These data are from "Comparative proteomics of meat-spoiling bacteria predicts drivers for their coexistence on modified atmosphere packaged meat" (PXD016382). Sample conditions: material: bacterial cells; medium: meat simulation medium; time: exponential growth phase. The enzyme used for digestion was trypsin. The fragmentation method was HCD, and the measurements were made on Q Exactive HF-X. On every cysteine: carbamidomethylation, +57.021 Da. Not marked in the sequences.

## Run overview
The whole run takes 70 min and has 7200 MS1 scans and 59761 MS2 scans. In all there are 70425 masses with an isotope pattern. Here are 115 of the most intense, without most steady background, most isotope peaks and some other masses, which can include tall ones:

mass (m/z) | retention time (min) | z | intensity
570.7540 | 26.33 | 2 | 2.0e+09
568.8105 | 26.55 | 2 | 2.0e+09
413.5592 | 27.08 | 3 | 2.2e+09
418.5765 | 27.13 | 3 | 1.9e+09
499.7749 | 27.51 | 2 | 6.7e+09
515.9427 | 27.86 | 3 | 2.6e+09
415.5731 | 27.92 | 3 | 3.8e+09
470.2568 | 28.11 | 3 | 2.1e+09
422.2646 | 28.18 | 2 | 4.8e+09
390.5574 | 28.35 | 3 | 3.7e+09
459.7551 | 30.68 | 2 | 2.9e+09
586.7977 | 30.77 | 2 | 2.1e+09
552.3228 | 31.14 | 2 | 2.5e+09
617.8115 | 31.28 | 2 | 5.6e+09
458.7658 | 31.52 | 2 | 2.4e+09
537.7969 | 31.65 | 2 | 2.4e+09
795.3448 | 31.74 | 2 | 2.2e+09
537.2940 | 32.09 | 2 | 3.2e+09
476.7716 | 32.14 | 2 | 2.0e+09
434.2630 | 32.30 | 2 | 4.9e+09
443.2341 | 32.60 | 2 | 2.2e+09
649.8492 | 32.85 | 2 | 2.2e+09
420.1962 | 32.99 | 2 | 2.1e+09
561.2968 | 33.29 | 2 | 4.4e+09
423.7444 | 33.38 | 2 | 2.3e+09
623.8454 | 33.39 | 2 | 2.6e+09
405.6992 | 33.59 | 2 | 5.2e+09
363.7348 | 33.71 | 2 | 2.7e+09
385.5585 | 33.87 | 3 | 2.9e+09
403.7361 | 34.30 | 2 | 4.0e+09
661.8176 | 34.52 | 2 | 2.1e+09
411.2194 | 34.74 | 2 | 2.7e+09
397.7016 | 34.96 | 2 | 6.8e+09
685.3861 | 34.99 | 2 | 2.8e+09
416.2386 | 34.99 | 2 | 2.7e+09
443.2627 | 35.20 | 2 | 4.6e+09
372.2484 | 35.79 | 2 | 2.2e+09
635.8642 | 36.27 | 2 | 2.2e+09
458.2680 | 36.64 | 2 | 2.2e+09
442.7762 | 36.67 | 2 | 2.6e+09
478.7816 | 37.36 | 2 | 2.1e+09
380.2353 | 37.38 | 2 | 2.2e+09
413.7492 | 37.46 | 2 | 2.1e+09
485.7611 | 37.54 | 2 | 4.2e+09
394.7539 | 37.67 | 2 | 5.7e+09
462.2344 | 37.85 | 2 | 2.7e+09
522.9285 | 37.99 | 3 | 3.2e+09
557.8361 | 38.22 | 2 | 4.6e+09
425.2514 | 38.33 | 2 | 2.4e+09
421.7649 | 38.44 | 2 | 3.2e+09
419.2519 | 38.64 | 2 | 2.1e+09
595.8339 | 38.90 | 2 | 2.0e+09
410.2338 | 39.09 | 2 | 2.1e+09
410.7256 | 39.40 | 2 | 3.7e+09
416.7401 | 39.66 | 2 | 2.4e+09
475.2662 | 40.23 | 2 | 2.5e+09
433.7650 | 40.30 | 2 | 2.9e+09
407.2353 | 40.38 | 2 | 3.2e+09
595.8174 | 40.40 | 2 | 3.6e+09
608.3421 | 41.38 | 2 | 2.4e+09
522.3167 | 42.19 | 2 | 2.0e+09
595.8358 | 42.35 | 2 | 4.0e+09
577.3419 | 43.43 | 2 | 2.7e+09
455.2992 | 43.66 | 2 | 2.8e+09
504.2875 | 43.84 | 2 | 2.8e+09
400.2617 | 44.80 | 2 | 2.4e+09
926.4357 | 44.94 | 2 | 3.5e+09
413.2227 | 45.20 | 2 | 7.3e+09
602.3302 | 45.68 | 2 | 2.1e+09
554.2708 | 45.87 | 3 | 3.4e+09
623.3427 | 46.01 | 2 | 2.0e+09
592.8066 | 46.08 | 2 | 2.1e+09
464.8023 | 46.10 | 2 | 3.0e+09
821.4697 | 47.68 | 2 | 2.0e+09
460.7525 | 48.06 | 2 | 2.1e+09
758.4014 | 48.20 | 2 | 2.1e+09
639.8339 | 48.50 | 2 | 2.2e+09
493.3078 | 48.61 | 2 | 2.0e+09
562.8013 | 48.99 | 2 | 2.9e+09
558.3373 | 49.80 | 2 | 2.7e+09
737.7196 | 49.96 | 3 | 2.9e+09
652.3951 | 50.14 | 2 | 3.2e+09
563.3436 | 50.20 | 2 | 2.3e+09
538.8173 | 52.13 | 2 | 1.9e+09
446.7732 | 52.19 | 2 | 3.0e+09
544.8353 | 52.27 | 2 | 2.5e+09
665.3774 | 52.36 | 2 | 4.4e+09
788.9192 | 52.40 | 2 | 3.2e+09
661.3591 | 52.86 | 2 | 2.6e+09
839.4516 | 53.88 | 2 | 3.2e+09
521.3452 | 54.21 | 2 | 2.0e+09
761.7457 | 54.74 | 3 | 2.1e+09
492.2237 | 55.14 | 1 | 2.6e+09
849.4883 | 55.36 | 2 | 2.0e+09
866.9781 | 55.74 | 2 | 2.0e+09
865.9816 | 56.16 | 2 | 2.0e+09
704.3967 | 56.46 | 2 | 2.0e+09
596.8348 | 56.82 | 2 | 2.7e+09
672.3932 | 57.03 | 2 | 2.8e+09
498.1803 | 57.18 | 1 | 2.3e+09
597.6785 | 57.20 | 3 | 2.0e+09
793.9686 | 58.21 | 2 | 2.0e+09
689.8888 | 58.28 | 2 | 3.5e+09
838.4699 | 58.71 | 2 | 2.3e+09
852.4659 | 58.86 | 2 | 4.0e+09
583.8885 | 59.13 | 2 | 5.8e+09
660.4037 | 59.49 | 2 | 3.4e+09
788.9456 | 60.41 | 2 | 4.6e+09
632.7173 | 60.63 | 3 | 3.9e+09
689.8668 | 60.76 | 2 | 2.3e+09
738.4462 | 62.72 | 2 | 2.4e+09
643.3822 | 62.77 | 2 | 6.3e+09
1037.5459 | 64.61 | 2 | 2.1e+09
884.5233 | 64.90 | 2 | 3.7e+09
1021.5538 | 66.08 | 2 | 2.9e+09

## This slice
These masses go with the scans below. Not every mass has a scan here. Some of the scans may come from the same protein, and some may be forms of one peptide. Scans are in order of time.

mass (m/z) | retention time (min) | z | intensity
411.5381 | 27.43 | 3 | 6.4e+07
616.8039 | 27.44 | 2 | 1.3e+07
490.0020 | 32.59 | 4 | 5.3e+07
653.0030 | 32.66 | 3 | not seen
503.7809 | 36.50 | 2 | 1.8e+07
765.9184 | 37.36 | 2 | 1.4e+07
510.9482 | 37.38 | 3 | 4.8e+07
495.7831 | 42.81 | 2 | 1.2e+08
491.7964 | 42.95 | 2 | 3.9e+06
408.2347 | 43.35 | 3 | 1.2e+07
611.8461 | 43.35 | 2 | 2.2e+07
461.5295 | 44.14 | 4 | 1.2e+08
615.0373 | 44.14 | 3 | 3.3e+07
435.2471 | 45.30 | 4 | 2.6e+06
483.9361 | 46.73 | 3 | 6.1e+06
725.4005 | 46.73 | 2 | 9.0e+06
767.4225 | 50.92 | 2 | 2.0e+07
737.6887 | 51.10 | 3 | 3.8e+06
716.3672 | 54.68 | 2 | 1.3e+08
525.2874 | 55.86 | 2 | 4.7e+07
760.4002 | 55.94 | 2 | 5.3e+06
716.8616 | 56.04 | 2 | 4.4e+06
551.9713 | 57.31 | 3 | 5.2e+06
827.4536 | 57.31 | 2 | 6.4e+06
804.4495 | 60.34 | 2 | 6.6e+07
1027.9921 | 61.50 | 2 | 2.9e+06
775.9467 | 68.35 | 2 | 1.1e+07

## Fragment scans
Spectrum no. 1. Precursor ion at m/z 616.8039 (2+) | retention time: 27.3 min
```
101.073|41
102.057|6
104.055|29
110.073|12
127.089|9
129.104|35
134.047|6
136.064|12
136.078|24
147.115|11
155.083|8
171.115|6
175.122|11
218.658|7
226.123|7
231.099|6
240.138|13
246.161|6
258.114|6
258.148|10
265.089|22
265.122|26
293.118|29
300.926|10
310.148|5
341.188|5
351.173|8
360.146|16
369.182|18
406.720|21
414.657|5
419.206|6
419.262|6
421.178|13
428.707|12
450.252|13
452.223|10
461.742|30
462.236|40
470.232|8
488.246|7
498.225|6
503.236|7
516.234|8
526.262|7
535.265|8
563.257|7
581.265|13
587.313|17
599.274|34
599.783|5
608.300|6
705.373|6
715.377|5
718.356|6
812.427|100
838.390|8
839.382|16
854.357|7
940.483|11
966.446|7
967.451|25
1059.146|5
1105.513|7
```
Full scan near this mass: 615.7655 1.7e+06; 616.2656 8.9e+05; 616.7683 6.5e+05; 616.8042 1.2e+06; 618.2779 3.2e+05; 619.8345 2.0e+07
Ions assigned: {"y1 +R": 175.122, "y2 +A": 246.161, "y4 +GF": 450.252, "y5 +H": 587.313, "y6 +Q": 715.377, "y7 +P": 812.427, "y7^2+": 406.720, "y8 +Q": 940.483, "y9^2+ +E": 535.265, "b2 +YE": 293.118, "b3 +Q": 421.178, "y8-NH3^2+": 462.236, "y9-H2O^2+": 526.262, "a2": 265.122, "immonium Q": 101.073, "immonium E": 102.057, "immonium H": 110.073, "immonium Y": 136.078}
Leading candidate: YEQPQHGFAR
Estimated confidence: 0.99

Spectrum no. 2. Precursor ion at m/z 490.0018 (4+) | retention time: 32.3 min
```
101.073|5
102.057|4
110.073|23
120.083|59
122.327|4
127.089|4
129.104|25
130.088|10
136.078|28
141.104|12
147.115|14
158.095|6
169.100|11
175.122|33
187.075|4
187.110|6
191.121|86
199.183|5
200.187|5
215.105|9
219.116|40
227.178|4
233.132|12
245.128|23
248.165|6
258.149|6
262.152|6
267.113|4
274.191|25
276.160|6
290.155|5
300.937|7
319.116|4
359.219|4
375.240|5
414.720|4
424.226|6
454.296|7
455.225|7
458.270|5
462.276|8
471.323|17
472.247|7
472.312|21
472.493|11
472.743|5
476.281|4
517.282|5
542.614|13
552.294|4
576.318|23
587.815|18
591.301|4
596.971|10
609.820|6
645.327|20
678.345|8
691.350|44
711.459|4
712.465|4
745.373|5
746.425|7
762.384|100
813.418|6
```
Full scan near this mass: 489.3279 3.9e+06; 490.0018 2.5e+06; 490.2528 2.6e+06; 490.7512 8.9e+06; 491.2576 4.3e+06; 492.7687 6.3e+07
Ions assigned: {"y1 +K": 147.115, "y2 +E": 276.160, "y4 +SI": 476.281, "y7^2+ +HSQ": 414.720, "y11^2+": 609.820, "y12^2+ +H": 678.345, "y16^2+": 813.418, "y16^3+": 542.614, "y17^3+ +Y": 596.971, "b2 +AP": 169.100, "y1-H2O": 129.104, "y1-NH3": 130.088, "y2-H2O": 258.149, "y4-H2O": 458.270, "a2": 141.104, "immonium Q": 101.073, "immonium E": 102.057, "immonium H": 110.073, "immonium Y": 136.078}
Leading candidate: APYGGGVHGGLYHSQSIEK
Estimated confidence: 0.99
Probable second peptide in the scan: AFADNSSLR, charge 2, m/z 490.75; its peaks: y1 175.122, b2 219.116, b3 290.155, y3 375.240, y4 462.276, y5 576.318, y6 691.350, y7 762.384

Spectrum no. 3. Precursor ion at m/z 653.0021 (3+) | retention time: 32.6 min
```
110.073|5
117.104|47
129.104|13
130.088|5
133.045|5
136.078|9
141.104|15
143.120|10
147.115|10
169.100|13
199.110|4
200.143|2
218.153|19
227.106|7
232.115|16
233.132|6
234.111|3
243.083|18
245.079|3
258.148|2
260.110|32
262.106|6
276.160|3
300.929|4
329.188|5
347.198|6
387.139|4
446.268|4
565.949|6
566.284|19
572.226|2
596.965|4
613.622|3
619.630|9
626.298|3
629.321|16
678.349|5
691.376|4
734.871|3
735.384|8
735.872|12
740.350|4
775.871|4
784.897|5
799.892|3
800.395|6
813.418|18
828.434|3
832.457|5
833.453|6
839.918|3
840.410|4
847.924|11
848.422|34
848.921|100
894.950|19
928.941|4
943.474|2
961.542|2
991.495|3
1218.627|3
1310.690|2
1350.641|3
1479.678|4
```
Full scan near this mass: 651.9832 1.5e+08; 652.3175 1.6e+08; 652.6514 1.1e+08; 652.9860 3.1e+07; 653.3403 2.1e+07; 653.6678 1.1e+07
Same neutral mass as scan 2, at another charge and at about the same time. Recurring here: that scan's b2, y1, y2, y12^2+, y16^2+ and y17^3+.
Ions assigned: {"y1 +K": 147.115, "y2 +E": 276.160, "y6": 691.376, "y7 +H": 828.434, "y8 +Y": 991.495, "y11 +GGL": 1218.627, "y12^2+ +H": 678.349, "y16^2+": 813.418, "y17^2+ +Y": 894.950, "y17^3+": 596.965, "y18^2+ +P": 943.474, "y18^3+": 629.321, "b2 +AP": 169.100, "y1-H2O": 129.104, "y1-NH3": 130.088, "y2-H2O": 258.148, "b16-H2O^2+": 775.871, "a2": 141.104, "immonium H": 110.073, "immonium Y": 136.078}
Leading candidate: APYGGGVHGGLYHSQSIEK
Estimated confidence: 0.99

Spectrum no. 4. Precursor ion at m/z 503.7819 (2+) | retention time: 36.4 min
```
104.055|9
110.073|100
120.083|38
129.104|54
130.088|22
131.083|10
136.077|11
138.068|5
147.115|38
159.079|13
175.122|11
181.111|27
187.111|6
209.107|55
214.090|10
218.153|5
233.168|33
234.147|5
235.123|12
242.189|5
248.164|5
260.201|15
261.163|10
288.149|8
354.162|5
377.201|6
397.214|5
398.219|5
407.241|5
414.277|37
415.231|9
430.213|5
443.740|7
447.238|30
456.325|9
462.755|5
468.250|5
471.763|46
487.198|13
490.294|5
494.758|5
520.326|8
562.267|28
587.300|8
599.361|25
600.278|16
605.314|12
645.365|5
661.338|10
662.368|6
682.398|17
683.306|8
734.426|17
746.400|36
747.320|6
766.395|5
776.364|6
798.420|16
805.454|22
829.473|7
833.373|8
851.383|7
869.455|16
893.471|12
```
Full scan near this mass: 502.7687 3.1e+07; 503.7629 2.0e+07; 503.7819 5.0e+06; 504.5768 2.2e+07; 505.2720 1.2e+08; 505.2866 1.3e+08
Ions assigned: {"y1 +K": 147.115, "y2 +L": 260.201, "y4 +PG": 414.277, "y6 +GQ": 599.361, "y7 +M[+15.9949]": 746.400, "y8 +F": 893.471, "y8^2+": 447.238, "b2 +IF": 261.163, "y1-H2O": 129.104, "y1-NH3": 130.088, "y2-H2O": 242.189, "y7-CH4SO": 682.398, "y8-CH4SO": 829.473, "a2": 233.168, "immonium M": 104.055, "immonium F": 120.083}
Leading candidate: IFM[+15.9949]GQPGLK
Estimated confidence: 0.99
Probable second peptide in the scan: HPAALDMDVDNTGR, charge 3, m/z 504.58; its peaks: y1 175.122, b2 235.123, b4 377.201, y5 562.267, b6 605.314, y6 661.338, y7 776.364, b8 851.383

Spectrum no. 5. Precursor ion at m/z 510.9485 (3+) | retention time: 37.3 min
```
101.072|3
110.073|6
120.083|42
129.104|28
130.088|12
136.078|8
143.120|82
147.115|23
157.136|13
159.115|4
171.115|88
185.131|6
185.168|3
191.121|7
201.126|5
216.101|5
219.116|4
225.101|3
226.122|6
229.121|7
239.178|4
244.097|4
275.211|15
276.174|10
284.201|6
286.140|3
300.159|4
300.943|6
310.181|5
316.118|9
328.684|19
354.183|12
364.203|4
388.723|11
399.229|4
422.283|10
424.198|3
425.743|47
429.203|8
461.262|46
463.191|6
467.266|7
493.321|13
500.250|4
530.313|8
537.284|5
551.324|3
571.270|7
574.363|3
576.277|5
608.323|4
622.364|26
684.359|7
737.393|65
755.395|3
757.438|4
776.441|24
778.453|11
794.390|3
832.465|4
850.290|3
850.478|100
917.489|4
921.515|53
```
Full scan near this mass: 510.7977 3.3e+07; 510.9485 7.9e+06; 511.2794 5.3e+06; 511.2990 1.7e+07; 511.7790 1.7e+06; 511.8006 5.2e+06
Ions assigned: {"y1 +K": 147.115, "y2 +Y": 310.181, "y4 +QI": 551.324, "y6 +PQ": 776.441, "y6^2+": 388.723, "b2 +FA": 219.116, "b5 +SHQ": 571.270, "b5^2+": 286.140, "b6 +L": 684.359, "b7 +A": 755.395, "y1-H2O": 129.104, "y1-NH3": 130.088, "a2": 191.121, "immonium Q": 101.072, "immonium H": 110.073, "immonium F": 120.083, "immonium Y": 136.078}
Leading candidate: FASHQLAPQQIYK
Estimated confidence: 0.99
Probable second peptide in the scan: VALDEAFKK, charge 2, m/z 510.80; its peaks: b2 171.115, y2 275.211, b3 284.201, b4 399.229, y3 422.283, y4 493.321, y5 622.364, y6 737.393, y7 850.478, y8 921.515

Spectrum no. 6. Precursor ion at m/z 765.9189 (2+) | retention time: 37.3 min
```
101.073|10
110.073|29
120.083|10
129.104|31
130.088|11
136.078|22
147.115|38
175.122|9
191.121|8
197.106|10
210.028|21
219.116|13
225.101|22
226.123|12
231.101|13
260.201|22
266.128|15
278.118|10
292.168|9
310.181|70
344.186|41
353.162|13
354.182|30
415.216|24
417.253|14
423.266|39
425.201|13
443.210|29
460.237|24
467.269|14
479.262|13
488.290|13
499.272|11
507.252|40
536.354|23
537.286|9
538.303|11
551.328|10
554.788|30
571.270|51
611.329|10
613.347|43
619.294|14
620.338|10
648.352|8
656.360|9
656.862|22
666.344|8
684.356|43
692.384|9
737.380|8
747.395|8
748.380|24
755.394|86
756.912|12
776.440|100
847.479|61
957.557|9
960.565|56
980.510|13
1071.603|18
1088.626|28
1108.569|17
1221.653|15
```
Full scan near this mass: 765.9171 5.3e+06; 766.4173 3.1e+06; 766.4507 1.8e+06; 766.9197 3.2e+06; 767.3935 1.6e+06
Same neutral mass as scan 5, in a different charge state and at about the same time. Recurring here: scan 5's b2, b5, b6, b7, y1, y2, y4 and y6.
Ions assigned: {"y1 +K": 147.115, "y2 +Y": 310.181, "y3 +I": 423.266, "y4 +Q": 551.328, "y6 +PQ": 776.440, "y7 +A": 847.479, "y8 +L": 960.565, "y9 +Q": 1088.626, "y10^2+ +H": 613.347, "y11^2+ +S": 656.862, "y12^2+ +A": 692.384, "b2 +FA": 219.116, "b4 +SH": 443.210, "b5 +Q": 571.270, "b6 +L": 684.356, "b7 +A": 755.394, "b9 +PQ": 980.510, "b10 +Q": 1108.569, "b10^2+": 554.788, "b11 +I": 1221.653, "b11^2+": 611.329, "y1-H2O": 129.104, "y1-NH3": 130.088, "y2-H2O": 292.168, "y9-NH3": 1071.603, "y11-NH3^2+": 648.352, "b4-H2O": 425.201, "b6-H2O": 666.344, "b7-H2O": 737.380, "a2": 191.121, "a4": 415.216, "a6": 656.360, "p-H2O^2+": 756.912, "int. SH-CO": 197.106, "int. SH": 225.101, "int. PQ": 226.123, "int. HQ": 266.128, "int. SHQ": 353.162, "int. PQQ": 354.182, "int. PQQI": 467.269, "immonium Q": 101.073, "immonium H": 110.073, "immonium F": 120.083, "immonium Y": 136.078}
Leading candidate: FASHQLAPQQIYK
Estimated confidence: 0.99

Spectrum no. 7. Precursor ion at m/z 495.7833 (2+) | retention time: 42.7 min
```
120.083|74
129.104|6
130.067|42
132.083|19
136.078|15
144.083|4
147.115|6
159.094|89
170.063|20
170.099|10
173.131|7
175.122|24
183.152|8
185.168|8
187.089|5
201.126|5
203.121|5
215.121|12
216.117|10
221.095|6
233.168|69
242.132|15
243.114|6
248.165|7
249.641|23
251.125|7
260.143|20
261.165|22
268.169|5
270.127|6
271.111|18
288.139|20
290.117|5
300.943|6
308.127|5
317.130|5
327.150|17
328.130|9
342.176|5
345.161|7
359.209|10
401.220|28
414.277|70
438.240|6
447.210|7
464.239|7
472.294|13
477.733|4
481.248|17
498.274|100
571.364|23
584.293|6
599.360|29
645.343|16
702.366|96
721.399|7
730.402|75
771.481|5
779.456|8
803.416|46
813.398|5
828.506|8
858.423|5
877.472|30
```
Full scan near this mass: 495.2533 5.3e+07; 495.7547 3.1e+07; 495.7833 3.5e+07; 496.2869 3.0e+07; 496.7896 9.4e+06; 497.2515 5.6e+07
Compared with scan 4, this peptide measures about 16.00 Da lighter. The peaks in common include that scan's b2, y1, y4 and y6. Moved by the same mass: scan 4's y7 to 730.402, y8 to 877.472.
Ions assigned: {"y1 +K": 147.115, "y4 +PGL": 414.277, "y6 +GQ": 599.360, "y7 +M": 730.402, "y8 +F": 877.472, "b2 +IF": 261.165, "y1-H2O": 129.104, "a2": 233.168, "int. PGL": 268.169, "int. MGQ": 317.130, "immonium F": 120.083}
Leading candidate: IFMGQPGLK
Estimated confidence: 0.99
Probable second peptide in the scan: WTGFPPER, charge 2, m/z 495.25; its peaks: y1 175.122, b2 288.139, b3 345.161, y3 401.220, y4 498.274, y5 645.343, y6 702.366, y7 803.416

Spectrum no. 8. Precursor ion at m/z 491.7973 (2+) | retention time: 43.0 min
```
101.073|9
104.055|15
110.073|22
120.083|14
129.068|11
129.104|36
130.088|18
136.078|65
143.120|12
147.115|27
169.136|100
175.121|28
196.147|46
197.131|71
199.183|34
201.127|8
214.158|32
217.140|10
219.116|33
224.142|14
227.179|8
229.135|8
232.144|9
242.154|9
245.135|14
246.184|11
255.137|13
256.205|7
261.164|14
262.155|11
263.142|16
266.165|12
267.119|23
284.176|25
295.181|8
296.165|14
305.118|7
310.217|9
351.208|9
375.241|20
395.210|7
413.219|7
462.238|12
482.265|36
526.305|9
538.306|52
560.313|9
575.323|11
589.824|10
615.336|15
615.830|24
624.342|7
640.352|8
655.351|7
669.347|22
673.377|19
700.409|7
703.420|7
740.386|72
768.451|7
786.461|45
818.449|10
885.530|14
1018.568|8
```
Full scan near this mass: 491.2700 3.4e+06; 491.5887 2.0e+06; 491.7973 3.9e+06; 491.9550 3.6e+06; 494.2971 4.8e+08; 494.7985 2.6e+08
Ions assigned: {"y1 +K": 147.115, "y2 +H": 284.176, "y3 +E": 413.219, "y4 +L": 526.305, "y5 +F": 673.377, "y6 +L": 786.461, "y7 +V": 885.530, "b2 +PV": 197.131, "b3 +L": 310.217, "y1-H2O": 129.104, "y1-NH3": 130.088, "y2-H2O": 266.165, "y3-H2O": 395.210, "y6-H2O": 768.451, "a2": 169.136, "immonium H": 110.073, "immonium F": 120.083}
Leading candidate: PVLFLEHK
Estimated confidence: 0.99

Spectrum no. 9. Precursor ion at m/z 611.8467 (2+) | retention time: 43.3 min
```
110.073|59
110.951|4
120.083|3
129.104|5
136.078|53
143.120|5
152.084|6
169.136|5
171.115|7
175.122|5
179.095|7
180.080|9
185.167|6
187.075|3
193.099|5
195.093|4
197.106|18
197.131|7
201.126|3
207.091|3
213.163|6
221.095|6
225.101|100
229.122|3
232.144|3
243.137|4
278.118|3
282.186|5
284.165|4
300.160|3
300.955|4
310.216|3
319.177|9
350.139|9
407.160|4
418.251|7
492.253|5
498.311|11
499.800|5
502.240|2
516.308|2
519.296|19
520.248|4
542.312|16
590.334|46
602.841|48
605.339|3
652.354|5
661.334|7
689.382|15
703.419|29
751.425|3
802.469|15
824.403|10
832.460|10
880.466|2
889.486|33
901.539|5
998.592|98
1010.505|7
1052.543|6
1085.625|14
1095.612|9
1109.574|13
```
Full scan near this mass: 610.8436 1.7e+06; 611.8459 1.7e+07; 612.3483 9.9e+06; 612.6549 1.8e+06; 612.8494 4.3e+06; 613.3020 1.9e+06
Ions assigned: {"y1 +R": 175.122, "y2 +G": 232.144, "y5 +PNV": 542.312, "y6 +F": 689.382, "y7 +L": 802.469, "y8 +V": 901.539, "y9 +P": 998.592, "y9^2+": 499.800, "y10 +S": 1085.625, "b2 +HS": 225.101, "b2-H2O": 207.091, "a2": 197.106, "p-H2O^2+": 602.841, "int. PV-CO": 169.136, "int. VL-CO": 185.167, "int. PV": 197.131, "int. VL": 213.163, "int. SPV": 284.165, "int. PVL": 310.216, "immonium H": 110.073, "immonium F": 120.083}
Leading candidate: HSPVLFPNVGR
Estimated confidence: 0.99
Probable second peptide in the scan: LGYGEIATVSGR, charge 2, m/z 611.83; its peaks: b2 171.115, y3 319.177, y5 519.296, b5 520.248, y6 590.334, y7 703.419, y8 832.460, y9 889.486, y11 1109.574

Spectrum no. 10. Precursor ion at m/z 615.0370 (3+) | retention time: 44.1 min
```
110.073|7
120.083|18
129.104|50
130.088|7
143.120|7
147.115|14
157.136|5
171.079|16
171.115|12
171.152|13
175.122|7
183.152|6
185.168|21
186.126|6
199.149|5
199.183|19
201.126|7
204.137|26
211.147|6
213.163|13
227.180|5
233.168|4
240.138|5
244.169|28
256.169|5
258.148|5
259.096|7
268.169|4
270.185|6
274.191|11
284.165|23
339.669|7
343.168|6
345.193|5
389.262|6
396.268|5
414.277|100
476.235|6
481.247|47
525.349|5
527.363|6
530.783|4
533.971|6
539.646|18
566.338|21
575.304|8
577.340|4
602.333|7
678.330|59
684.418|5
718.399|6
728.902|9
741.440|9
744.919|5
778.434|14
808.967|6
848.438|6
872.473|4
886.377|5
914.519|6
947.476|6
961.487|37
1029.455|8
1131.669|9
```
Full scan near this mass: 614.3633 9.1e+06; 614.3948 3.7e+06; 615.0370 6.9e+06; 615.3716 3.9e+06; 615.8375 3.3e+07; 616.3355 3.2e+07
Ions assigned: {"y1 +K": 147.115, "y2 +G": 204.137, "y4 +PI": 414.277, "y5 +I": 527.363, "y7^2+ +HI": 389.262, "y11": 1131.669, "y11^2+": 566.338, "y14^2+ +EEV": 744.919, "y15^2+ +K": 808.967, "y15^3+": 539.646, "y16^3+ +L": 577.340, "b2 +LL": 227.180, "b11^2+": 602.333, "y1-H2O": 129.104, "y1-NH3": 130.088, "y2-H2O": 186.126, "y4-H2O": 396.268, "a2": 199.183, "int. VPA": 268.169, "immonium H": 110.073}
Leading candidate: LLKEEVPAGEHIIPIGK
Estimated confidence: 0.99

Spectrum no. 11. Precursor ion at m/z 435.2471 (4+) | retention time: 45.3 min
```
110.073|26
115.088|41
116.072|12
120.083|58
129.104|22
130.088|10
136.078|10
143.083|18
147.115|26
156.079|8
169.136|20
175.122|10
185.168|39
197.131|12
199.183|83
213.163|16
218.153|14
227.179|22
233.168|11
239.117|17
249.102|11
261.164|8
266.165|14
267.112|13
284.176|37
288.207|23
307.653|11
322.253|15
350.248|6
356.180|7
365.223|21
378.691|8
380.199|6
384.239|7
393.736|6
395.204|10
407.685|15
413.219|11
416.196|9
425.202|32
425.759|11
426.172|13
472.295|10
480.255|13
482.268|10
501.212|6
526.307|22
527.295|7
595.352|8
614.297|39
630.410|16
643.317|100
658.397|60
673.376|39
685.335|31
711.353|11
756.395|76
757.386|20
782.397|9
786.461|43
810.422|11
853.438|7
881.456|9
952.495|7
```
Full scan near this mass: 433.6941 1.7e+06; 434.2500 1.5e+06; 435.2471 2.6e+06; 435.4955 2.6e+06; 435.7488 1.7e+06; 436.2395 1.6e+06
Compared with scan 8, this peptide measures about 755.38 Da heavier. Shared peaks include scan 8's y1, y2, y3, y4, y5 and y6. Moved by the same mass: that scan's b2 to 952.495 (b9 here).
Ions assigned: {"y1 +K": 147.115, "y2 +H": 284.176, "y3 +E": 413.219, "y4 +L": 526.307, "y5 +F": 673.376, "y6 +L": 786.461, "y6^2+": 393.736, "b2 +AA": 143.083, "b5 +IRD": 527.295, "b7^2+ +ND": 378.691, "b8 +P": 853.438, "b9 +V": 952.495, "y1-H2O": 129.104, "y1-NH3": 130.088, "y2-H2O": 266.165, "y3-H2O": 395.204, "a2": 115.088, "int. LEH": 380.199, "int. RDND": 501.212, "immonium H": 110.073, "immonium F": 120.083}
Leading candidate: AAIRDNDPVLFLEHK
Estimated confidence: 0.90

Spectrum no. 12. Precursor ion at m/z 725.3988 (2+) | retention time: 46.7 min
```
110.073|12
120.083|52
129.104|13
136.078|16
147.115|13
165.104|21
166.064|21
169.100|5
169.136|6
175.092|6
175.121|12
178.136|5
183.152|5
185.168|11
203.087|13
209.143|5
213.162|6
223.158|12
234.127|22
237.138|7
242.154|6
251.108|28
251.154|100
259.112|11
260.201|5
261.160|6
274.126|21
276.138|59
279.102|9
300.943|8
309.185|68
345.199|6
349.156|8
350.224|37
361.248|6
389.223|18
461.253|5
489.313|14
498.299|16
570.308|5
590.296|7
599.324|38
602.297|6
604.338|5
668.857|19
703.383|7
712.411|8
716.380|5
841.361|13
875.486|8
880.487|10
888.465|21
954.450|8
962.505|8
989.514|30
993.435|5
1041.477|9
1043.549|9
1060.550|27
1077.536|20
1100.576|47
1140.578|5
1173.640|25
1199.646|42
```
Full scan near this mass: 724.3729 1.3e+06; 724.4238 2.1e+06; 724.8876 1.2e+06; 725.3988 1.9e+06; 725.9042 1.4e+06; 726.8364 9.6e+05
Ions assigned: {"y1 +K": 147.115, "y2 +L": 260.201, "y3 +T": 361.248, "y5 +GA": 489.313, "y6 +D": 604.338, "y8 +YL": 880.487, "y9 +Y": 1043.549, "y10 +G": 1100.576, "y11 +V": 1199.646, "y12^2+ +H": 668.857, "b2 +LH": 251.154, "b3 +V": 350.224, "b5 +GY": 570.308, "y1-H2O": 129.104, "a2": 223.158, "immonium H": 110.073, "immonium Y": 136.078}
Leading candidate: LHVGYYLDGATLK
Estimated confidence: 0.99

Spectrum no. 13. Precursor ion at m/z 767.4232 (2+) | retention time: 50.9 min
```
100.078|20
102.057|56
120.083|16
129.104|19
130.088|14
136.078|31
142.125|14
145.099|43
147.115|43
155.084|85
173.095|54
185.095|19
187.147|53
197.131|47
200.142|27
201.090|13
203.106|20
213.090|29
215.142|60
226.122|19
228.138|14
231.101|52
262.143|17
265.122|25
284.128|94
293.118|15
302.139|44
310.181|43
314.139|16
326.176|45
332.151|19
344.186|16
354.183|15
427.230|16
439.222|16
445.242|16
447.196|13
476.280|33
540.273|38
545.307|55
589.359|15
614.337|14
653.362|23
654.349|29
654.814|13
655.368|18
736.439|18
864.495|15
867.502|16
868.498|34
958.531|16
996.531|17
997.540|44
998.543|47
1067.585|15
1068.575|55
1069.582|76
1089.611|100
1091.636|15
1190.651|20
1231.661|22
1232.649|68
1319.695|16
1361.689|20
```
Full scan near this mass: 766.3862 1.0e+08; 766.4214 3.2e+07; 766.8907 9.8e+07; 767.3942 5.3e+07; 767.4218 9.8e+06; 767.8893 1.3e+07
Ions assigned: {"y1 +K": 147.115, "y2 +D": 262.143, "y4 +TL": 476.280, "y5 +I": 589.359, "y6 +F": 736.439, "y7 +Q": 864.495, "y9 +PQ": 1089.611, "y9^2+": 545.307, "y10 +T": 1190.651, "y11 +E": 1319.695, "b2 +LT": 215.142, "b3 +E": 344.186, "b4 +T": 445.242, "y1-H2O": 129.104, "y1-NH3": 130.088, "b2-H2O": 197.131, "b3-H2O": 326.176, "b4-H2O": 427.230, "a2": 187.147, "int. TET-H2O": 314.139, "int. TET": 332.151, "int. PQQ": 354.183, "int. PQQFI": 614.337, "immonium E": 102.057, "immonium F": 120.083}
Leading candidate: LTETPQQFITLDK
Estimated confidence: 0.99
Probable second peptide in the scan: ATEYAETLLTEYK, charge 2, m/z 766.39; its peaks: b2 173.095, b3 302.139, y2 310.181, y3 439.222, y4 540.273, y5 653.362

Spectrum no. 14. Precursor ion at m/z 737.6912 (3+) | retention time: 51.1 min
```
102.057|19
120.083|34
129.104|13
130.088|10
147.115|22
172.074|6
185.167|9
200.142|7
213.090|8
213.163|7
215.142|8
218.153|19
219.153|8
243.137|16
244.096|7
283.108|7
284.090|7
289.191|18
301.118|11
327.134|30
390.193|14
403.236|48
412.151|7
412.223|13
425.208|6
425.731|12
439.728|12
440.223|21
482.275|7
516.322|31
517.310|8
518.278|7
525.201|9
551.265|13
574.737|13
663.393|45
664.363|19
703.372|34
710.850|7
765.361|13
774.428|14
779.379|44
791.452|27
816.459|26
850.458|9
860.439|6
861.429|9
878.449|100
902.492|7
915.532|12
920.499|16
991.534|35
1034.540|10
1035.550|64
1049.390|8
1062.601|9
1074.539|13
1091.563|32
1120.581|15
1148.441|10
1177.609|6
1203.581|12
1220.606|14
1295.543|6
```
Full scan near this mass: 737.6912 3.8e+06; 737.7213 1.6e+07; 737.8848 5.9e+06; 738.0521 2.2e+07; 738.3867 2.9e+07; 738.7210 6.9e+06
Ions assigned: {"y1 +K": 147.115, "y5": 517.310, "y7 +GE": 703.372, "y8 +L": 816.459, "y9 +V": 915.532, "y10 +F": 1062.601, "b8": 1049.390, "b8^2+": 525.201, "b9^2+ +V": 574.737, "b10 +F": 1295.543, "y1-H2O": 129.104, "y1-NH3": 130.088, "a1": 102.057, "immonium F": 120.083}
Leading candidate: EEM[+15.9949]ERDENVFVLGEDVGVK selected as M+1
Estimated confidence: 0.90

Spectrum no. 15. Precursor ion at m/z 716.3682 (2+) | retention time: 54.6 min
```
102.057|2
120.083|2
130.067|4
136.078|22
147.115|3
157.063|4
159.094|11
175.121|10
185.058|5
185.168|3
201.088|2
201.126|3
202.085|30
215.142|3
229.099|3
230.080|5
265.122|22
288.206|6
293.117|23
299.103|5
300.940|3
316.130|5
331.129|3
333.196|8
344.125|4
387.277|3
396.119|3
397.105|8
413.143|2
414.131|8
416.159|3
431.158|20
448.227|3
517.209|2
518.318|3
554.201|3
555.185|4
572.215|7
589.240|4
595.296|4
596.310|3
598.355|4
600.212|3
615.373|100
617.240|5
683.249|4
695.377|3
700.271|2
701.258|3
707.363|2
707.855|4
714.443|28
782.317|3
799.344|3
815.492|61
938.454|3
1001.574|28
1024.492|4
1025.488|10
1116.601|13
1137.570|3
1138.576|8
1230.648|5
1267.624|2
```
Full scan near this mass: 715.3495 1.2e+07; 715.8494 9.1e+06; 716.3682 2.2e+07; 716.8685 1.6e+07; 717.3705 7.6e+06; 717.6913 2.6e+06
Ions assigned: {"y1 +R": 175.121, "y2 +I": 288.206, "y3 +V": 387.277, "y4 +M": 518.318, "y5 +P": 615.373, "y6 +V": 714.443, "y7 +T": 815.492, "y8 +W": 1001.574, "y9 +D": 1116.601, "y10 +N": 1230.648, "b2 +SN": 202.085, "b3 +N": 316.130, "b4 +D": 431.158, "b5 +W": 617.240, "b2-NH3": 185.058, "b3-NH3": 299.103, "b4-H2O": 413.143, "b4-NH3": 414.131, "b5-NH3": 600.212, "b6-NH3": 701.258, "b7-H2O": 799.344, "p-H2O^2+": 707.363, "p-NH3^2+": 707.855, "int. TV": 201.126, "int. NN": 229.099, "int. ND": 230.080, "int. NND": 344.125, "int. NDW": 416.159, "int. NDWT": 517.209, "immonium W": 159.094}
Leading candidate: SNNDWTVPMVIR
Estimated confidence: 0.99

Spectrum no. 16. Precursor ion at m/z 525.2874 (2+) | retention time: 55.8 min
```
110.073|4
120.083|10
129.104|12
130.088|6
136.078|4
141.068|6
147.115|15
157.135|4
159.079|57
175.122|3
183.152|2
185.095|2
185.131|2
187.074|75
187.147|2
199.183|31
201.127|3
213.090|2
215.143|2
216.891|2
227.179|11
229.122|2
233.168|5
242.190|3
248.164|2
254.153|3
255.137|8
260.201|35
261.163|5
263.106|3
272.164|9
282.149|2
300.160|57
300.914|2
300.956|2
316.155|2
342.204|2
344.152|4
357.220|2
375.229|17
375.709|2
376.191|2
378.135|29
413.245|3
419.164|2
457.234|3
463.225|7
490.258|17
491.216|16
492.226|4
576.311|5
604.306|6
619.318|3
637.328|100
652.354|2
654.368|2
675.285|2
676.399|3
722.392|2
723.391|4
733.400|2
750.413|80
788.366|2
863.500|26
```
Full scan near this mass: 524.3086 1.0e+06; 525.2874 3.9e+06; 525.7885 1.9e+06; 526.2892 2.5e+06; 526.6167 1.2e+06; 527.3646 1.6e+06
Ions assigned: {"y1 +K": 147.115, "y2 +L": 260.201, "y3 +D": 375.229, "y4 +D": 490.258, "y5 +F": 637.328, "y6 +I": 750.413, "y6^2+": 375.709, "y7 +L": 863.500, "b2 +DA": 187.074, "b3 +L": 300.160, "b4 +I": 413.245, "y1-H2O": 129.104, "y1-NH3": 130.088, "y2-H2O": 242.190, "y3-H2O": 357.220, "y5-H2O": 619.318, "b3-H2O": 282.149, "a2": 159.079, "a3": 272.164, "int. AL-CO": 157.135, "int. AL": 185.131, "int. LI-CO": 199.183, "int. DL-CO": 201.127, "int. LI": 227.179, "int. DL": 229.122, "int. IF-CO": 233.168, "int. IF": 261.163, "int. FD": 263.106, "int. DDL": 344.152, "int. IFD": 376.191, "int. FDD": 378.135, "immonium F": 120.083}
Leading candidate: DALIFDDLK
Estimated confidence: 0.99

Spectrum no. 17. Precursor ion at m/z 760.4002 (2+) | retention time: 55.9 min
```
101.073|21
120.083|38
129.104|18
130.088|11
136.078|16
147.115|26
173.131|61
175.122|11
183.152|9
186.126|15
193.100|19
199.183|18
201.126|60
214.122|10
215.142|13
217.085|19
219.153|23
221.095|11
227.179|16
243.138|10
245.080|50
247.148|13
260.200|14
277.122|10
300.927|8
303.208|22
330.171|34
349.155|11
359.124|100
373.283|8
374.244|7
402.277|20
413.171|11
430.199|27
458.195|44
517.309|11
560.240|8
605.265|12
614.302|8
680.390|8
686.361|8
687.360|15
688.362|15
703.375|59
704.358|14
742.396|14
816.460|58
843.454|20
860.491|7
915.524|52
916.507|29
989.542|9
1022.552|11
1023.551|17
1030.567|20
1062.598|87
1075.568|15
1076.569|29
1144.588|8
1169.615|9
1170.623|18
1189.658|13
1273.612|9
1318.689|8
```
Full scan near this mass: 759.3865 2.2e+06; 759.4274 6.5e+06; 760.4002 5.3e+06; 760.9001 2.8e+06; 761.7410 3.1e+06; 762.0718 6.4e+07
Ions assigned: {"y1 +K": 147.115, "y3 +GV": 303.208, "y4 +V": 402.277, "y5 +D": 517.309, "y7 +GE": 703.375, "y8 +L": 816.460, "y9 +V": 915.524, "y10 +F": 1062.598, "b2 +DE": 245.080, "b3 +N": 359.124, "b4 +V": 458.195, "b5 +F": 605.265, "y1-H2O": 129.104, "y1-NH3": 130.088, "a2": 217.085, "a4": 430.199, "int. NV-CO": 186.126, "int. NV": 214.122, "int. VF-CO": 219.153, "int. VF": 247.148, "immonium F": 120.083}
Leading candidate: DENVFVLGEDVGVK
Estimated confidence: 0.99

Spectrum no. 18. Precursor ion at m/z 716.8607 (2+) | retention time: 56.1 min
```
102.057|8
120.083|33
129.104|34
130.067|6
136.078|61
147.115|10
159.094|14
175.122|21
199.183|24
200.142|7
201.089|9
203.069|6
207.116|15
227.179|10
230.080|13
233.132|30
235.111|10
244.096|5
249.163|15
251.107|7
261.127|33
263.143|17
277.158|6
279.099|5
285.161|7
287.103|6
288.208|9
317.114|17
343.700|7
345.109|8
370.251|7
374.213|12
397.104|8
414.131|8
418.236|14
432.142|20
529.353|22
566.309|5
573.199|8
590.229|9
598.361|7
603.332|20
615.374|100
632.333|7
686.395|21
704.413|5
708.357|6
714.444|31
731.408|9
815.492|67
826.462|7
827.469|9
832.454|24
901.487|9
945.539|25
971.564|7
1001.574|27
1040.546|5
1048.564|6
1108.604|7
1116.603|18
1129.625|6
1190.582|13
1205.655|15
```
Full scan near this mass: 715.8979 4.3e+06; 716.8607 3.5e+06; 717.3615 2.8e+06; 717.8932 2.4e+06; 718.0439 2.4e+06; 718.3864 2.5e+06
Against scan 15, the neutral mass is about 0.98 Da heavier. The peaks in common include that scan's y1, y2, y5, y6, y7, y8 and y9. Moved by the same mass: scan 15's b2 to 203.069, b3 to 317.114, b4 to 432.142.
Ions assigned: {"y1 +R": 175.122, "y2 +I": 288.208, "y5 +PMV": 615.374, "y6 +V": 714.444, "y7 +T": 815.492, "y8 +W": 1001.574, "y9 +D": 1116.603, "b2 +SN[+0.9840]": 203.069, "b3 +N": 317.114, "b4 +D": 432.142, "y3-NH3": 370.251, "b4-H2O": 414.131, "int. N[+0.9840]ND": 345.109, "immonium W": 159.094}
Leading candidate: SN[+0.9840]NDWTVPMVIR
Estimated confidence: 0.95

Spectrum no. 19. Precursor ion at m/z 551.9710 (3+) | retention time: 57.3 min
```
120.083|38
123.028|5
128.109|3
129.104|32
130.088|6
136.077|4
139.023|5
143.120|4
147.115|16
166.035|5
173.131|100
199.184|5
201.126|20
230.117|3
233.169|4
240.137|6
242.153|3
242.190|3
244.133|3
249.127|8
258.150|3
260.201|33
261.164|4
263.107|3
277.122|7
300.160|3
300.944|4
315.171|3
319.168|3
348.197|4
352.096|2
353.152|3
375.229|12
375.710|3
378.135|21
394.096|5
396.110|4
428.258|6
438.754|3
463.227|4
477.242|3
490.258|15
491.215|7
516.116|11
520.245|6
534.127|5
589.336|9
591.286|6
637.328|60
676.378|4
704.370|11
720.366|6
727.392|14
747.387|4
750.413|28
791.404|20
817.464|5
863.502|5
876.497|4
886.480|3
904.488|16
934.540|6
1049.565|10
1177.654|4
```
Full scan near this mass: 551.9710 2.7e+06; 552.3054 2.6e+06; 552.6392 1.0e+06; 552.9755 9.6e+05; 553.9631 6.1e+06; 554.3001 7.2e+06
Compared with scan 16, the neutral mass is about 604.33 Da heavier. Shared peaks include that scan's y1, y2, y3, y4, y5, y6, y6^2+ and y7. Moved by the same mass: that scan's b2 to 791.404 (b7 here), b3 to 904.488 (b8 here).
Ions assigned: {"y1 +K": 147.115, "y2 +L": 260.201, "y3 +D": 375.229, "y4 +D": 490.258, "y5 +F": 637.328, "y5^2+": 319.168, "y6 +I": 750.413, "y6^2+": 375.710, "y7 +L": 863.502, "y8 +A": 934.540, "y9 +D": 1049.565, "y10 +K": 1177.654, "y10^2+": 589.336, "y12^2+ +FE": 727.392, "b2 +SL": 201.126, "b3 +F": 348.197, "b4 +E": 477.242, "b6 +KD": 720.366, "b7 +A": 791.404, "b8 +L": 904.488, "y1-H2O": 129.104, "y1-NH3": 130.088, "y2-H2O": 242.190, "b8-H2O": 886.480, "a2": 173.131, "a8": 876.497, "int. LF-CO": 233.169, "int. EK-H2O": 240.137, "int. KD": 244.133, "int. FE-CO": 249.127, "int. EK": 258.150, "int. LF": 261.164, "int. FD": 263.107, "int. FE": 277.122, "int. DAL": 300.160, "int. KDA": 315.171, "int. FDD": 378.135, "int. KDAL": 428.258, "int. FEKD": 520.245, "immonium F": 120.083}
Leading candidate: SLFEKDALIFDDLK
Estimated confidence: 0.99

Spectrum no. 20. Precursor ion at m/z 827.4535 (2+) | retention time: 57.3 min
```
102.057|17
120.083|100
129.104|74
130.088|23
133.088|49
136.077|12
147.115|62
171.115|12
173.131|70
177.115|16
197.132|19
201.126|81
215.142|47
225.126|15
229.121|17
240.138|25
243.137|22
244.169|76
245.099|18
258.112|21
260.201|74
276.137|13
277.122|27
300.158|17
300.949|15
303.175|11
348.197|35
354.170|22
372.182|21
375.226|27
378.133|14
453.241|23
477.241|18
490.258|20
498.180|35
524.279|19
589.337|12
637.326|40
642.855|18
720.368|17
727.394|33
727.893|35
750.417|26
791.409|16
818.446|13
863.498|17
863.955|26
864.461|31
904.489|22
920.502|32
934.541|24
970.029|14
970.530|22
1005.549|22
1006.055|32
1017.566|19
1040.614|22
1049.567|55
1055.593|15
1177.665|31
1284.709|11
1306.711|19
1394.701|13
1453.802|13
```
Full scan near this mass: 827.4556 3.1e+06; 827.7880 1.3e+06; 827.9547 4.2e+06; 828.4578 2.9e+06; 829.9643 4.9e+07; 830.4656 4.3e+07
The same neutral mass as scan 19, in a different charge state and at about the same time. Shared peaks include scan 19's y5, y6, y7, y8, y9, y10, y10^2+ and y12^2+.
Ions assigned: {"y1 +K": 147.115, "y2 +L": 260.201, "y3 +D": 375.226, "y4 +D": 490.258, "y5 +F": 637.326, "y6 +I": 750.417, "y7 +L": 863.498, "y8 +A": 934.541, "y9 +D": 1049.567, "y10 +K": 1177.665, "y10^2+": 589.337, "y11 +E": 1306.711, "y12^2+ +F": 727.394, "b2 +SL": 201.126, "b3 +F": 348.197, "b4 +E": 477.241, "b6 +KD": 720.368, "b7 +A": 791.409, "b8 +L": 904.489, "b9 +I": 1017.566, "b12 +FDD": 1394.701, "y1-H2O": 129.104, "y1-NH3": 130.088, "a2": 173.131, "p-H2O^2+": 818.446, "int. DL": 229.121, "int. FE": 277.122, "int. DAL": 300.158, "int. FDD": 378.133, "immonium E": 102.057, "immonium F": 120.083, "y12^2+ isotope": 727.893}
Leading candidate: SLFEKDALIFDDLK
Estimated confidence: 0.99

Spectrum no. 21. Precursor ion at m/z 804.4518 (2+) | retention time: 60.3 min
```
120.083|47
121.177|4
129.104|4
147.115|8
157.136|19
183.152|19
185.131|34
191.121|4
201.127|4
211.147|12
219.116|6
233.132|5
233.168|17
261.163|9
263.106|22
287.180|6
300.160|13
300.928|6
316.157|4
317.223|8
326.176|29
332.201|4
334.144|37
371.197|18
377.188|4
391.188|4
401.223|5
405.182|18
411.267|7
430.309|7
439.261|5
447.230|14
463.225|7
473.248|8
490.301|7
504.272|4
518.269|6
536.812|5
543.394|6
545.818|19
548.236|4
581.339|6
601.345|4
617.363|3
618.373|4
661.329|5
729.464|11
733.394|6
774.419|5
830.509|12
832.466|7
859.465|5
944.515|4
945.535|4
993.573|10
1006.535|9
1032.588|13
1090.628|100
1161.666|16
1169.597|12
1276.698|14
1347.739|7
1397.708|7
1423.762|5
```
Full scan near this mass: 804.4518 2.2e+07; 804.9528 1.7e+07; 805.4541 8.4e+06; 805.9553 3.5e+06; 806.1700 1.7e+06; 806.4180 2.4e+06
Ions assigned: {"y1 +K": 147.115, "y3 +GL": 317.223, "y4 +L": 430.309, "y5 +L": 543.394, "y7 +GE": 729.464, "y8 +T": 830.509, "y9 +Y": 993.573, "y10 +P": 1090.628, "y10^2+": 545.818, "y11 +A": 1161.666, "y11^2+": 581.339, "y12 +D": 1276.698, "y13 +F": 1423.762, "b2 +LA": 185.131, "b3 +F": 332.201, "b4 +D": 447.230, "b5 +A": 518.269, "y1-H2O": 129.104, "y10-H2O^2+": 536.812, "a2": 157.136, "int. AF-CO": 191.121, "int. AF": 219.116, "int. FD": 263.106, "int. GEL": 300.160, "int. AFD": 334.144, "int. AFDA": 405.182, "int. PYTGEL": 661.329, "immonium F": 120.083}
Leading candidate: LAFDAPYTGELLGLK
Estimated confidence: 0.99
Probable second peptide in the scan: FLSDISLVDQPFVK, charge 2, m/z 804.45; its peaks: b2 261.163, b4 463.225, y5 618.373, y6 733.394, y7 832.466, y9 1032.588, y12 1347.739

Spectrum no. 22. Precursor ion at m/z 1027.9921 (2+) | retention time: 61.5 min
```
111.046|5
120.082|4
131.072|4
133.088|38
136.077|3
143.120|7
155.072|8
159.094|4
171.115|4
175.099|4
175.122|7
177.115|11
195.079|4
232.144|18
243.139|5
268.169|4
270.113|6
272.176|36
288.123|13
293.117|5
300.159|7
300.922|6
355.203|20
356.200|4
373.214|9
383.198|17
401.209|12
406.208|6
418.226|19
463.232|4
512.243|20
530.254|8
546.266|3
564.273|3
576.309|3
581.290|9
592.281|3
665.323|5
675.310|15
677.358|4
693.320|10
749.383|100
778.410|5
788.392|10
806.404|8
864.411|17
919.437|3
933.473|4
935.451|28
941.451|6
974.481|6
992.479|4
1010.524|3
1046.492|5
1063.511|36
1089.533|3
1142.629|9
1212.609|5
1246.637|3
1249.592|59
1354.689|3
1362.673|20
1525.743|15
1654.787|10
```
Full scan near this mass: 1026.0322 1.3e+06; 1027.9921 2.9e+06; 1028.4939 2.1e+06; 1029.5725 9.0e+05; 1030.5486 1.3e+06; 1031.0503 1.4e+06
Ions assigned: {"y1 +R": 175.122, "y2 +G": 232.144, "y3 +W": 418.226, "y4 +Y": 581.290, "y6 +PA": 749.383, "y7 +D": 864.411, "y8 +A": 935.451, "y9 +Q": 1063.511, "y10 +W": 1249.592, "y11 +L": 1362.673, "y12 +Y": 1525.743, "y13 +E": 1654.787, "b3 +ETG": 288.123, "b4 +I": 401.209, "b5 +E": 530.254, "b6 +Y": 693.320, "b7 +L": 806.404, "b8 +W": 992.479, "y9-NH3": 1046.492, "b3-H2O": 270.113, "b4-H2O": 383.198, "b5-H2O": 512.243, "b6-H2O": 675.310, "b7-H2O": 788.392, "b8-H2O": 974.481, "a4": 373.214, "a6": 665.323, "a7": 778.410, "int. GI-CO": 143.120, "int. GI": 171.115, "int. IE": 243.139, "int. EY": 293.117, "int. GIE": 300.159, "int. EYLW": 592.281, "immonium Y": 136.077, "immonium W": 159.094}
Leading candidate: ETGIEYLWQADPAYWGR
Estimated confidence: 0.90

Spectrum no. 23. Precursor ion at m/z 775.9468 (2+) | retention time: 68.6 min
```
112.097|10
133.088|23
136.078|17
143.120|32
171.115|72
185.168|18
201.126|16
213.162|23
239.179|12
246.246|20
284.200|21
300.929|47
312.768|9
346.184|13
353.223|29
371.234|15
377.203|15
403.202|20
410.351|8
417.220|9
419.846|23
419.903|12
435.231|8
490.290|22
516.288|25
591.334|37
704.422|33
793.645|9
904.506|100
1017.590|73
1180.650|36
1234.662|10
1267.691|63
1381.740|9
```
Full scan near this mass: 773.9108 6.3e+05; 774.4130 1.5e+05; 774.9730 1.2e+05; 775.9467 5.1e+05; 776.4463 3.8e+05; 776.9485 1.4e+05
Ions assigned: {"y3 +AMR": 377.203, "y4 +L": 490.290, "y5 +T": 591.334, "y6 +I": 704.422, "y8 +EA": 904.506, "y9 +I": 1017.590, "y10 +Y": 1180.650, "y11 +S": 1267.691, "b2 +AV": 171.115, "b3 +L": 284.200, "b4 +S": 371.234, "b4-H2O": 353.223, "b5-H2O": 516.288, "a2": 143.120, "int. VL-CO": 185.168, "int. LS": 201.126, "int. VL": 213.162, "int. TLAM": 417.220, "immonium Y": 136.078}
Leading candidate: AVLSYIEAITLAMR
Estimated confidence: 0.99

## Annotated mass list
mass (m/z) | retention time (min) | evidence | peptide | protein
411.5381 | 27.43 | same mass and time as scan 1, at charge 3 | YEQPQHGFAR | Aldose 1-epimerase family protein (A0A291KIQ8)
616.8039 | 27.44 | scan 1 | YEQPQHGFAR | Aldose 1-epimerase family protein (A0A291KIQ8)
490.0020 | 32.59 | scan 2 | APYGGGVHGGLYHSQSIEK | Alpha-ketoacid dehydrogenase subunit beta (A0A1D2K762)
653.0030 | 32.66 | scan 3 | APYGGGVHGGLYHSQSIEK | Alpha-ketoacid dehydrogenase subunit beta (A0A1D2K762)
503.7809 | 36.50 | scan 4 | IFM[+15.9949]GQPGLK | Alpha-ketoacid dehydrogenase subunit beta (A0A1D2K762)
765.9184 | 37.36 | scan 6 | FASHQLAPQQIYK | Aldose 1-epimerase family protein (A0A291KIQ8)
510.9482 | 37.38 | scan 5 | FASHQLAPQQIYK | Aldose 1-epimerase family protein (A0A291KIQ8)
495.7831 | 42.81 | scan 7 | IFMGQPGLK | Alpha-ketoacid dehydrogenase subunit beta (A0A1D2K762)
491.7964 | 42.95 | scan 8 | PVLFLEHK | Alpha-ketoacid dehydrogenase subunit beta (A0A1D2K762)
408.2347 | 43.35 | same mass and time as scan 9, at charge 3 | HSPVLFPNVGR | Aldose 1-epimerase family protein (A0A291KIQ8)
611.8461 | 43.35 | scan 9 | HSPVLFPNVGR | Aldose 1-epimerase family protein (A0A291KIQ8)
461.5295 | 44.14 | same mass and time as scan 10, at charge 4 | LLKEEVPAGEHIIPIGK | Alpha-ketoacid dehydrogenase subunit beta (A0A1D2K762)
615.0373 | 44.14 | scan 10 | LLKEEVPAGEHIIPIGK | Alpha-ketoacid dehydrogenase subunit beta (A0A1D2K762)
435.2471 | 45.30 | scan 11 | AAIRDNDPVLFLEHK | Alpha-ketoacid dehydrogenase subunit beta (A0A1D2K762)
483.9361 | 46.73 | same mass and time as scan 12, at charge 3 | LHVGYYLDGATLK | Aldose 1-epimerase family protein (A0A291KIQ8)
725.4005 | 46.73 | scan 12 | LHVGYYLDGATLK | Aldose 1-epimerase family protein (A0A291KIQ8)
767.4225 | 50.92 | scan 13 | LTETPQQFITLDK | Aldose 1-epimerase family protein (A0A291KIQ8)
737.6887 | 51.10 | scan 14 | EEM[+15.9949]ERDENVFVLGEDVGVK selected as M+1 | Alpha-ketoacid dehydrogenase subunit beta (A0A1D2K762)
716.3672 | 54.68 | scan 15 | SNNDWTVPMVIR | Alpha-ketoacid dehydrogenase subunit beta (A0A1D2K762)
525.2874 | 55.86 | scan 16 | DALIFDDLK | Aldose 1-epimerase family protein (A0A291KIQ8)
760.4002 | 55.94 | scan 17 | DENVFVLGEDVGVK | Alpha-ketoacid dehydrogenase subunit beta (A0A1D2K762)
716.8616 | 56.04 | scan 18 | SN[+0.9840]NDWTVPMVIR | Alpha-ketoacid dehydrogenase subunit beta (A0A1D2K762)
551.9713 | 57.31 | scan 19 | SLFEKDALIFDDLK | Aldose 1-epimerase family protein (A0A291KIQ8)
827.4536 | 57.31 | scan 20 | SLFEKDALIFDDLK | Aldose 1-epimerase family protein (A0A291KIQ8)
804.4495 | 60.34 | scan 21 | LAFDAPYTGELLGLK | Aldose 1-epimerase family protein (A0A291KIQ8)
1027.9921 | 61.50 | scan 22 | ETGIEYLWQADPAYWGR | Aldose 1-epimerase family protein (A0A291KIQ8)
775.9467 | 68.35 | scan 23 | AVLSYIEAITLAMR | Alpha-ketoacid dehydrogenase subunit beta (A0A1D2K762)

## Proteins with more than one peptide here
- Scans 1, 5, 6, 9, 12, 13, 16, 19, 20, 21 and 22: 9 peptides of Aldose 1-epimerase family protein (CNY62_12145, A0A291KIQ8). These scans cover residues 137-164, 177-186, 220-232, 270-284, 296-322 and 379-391 of its 399 residues.
- Scans 2, 3, 4, 7, 8, 10, 11, 14, 15, 17, 18 and 23: 9 peptides of Alpha-ketoacid dehydrogenase subunit beta (CNY62_01965, A0A1D2K762). These scans cover residues 2-34, 105-144, 160-174 and 179-195 of its 327 residues.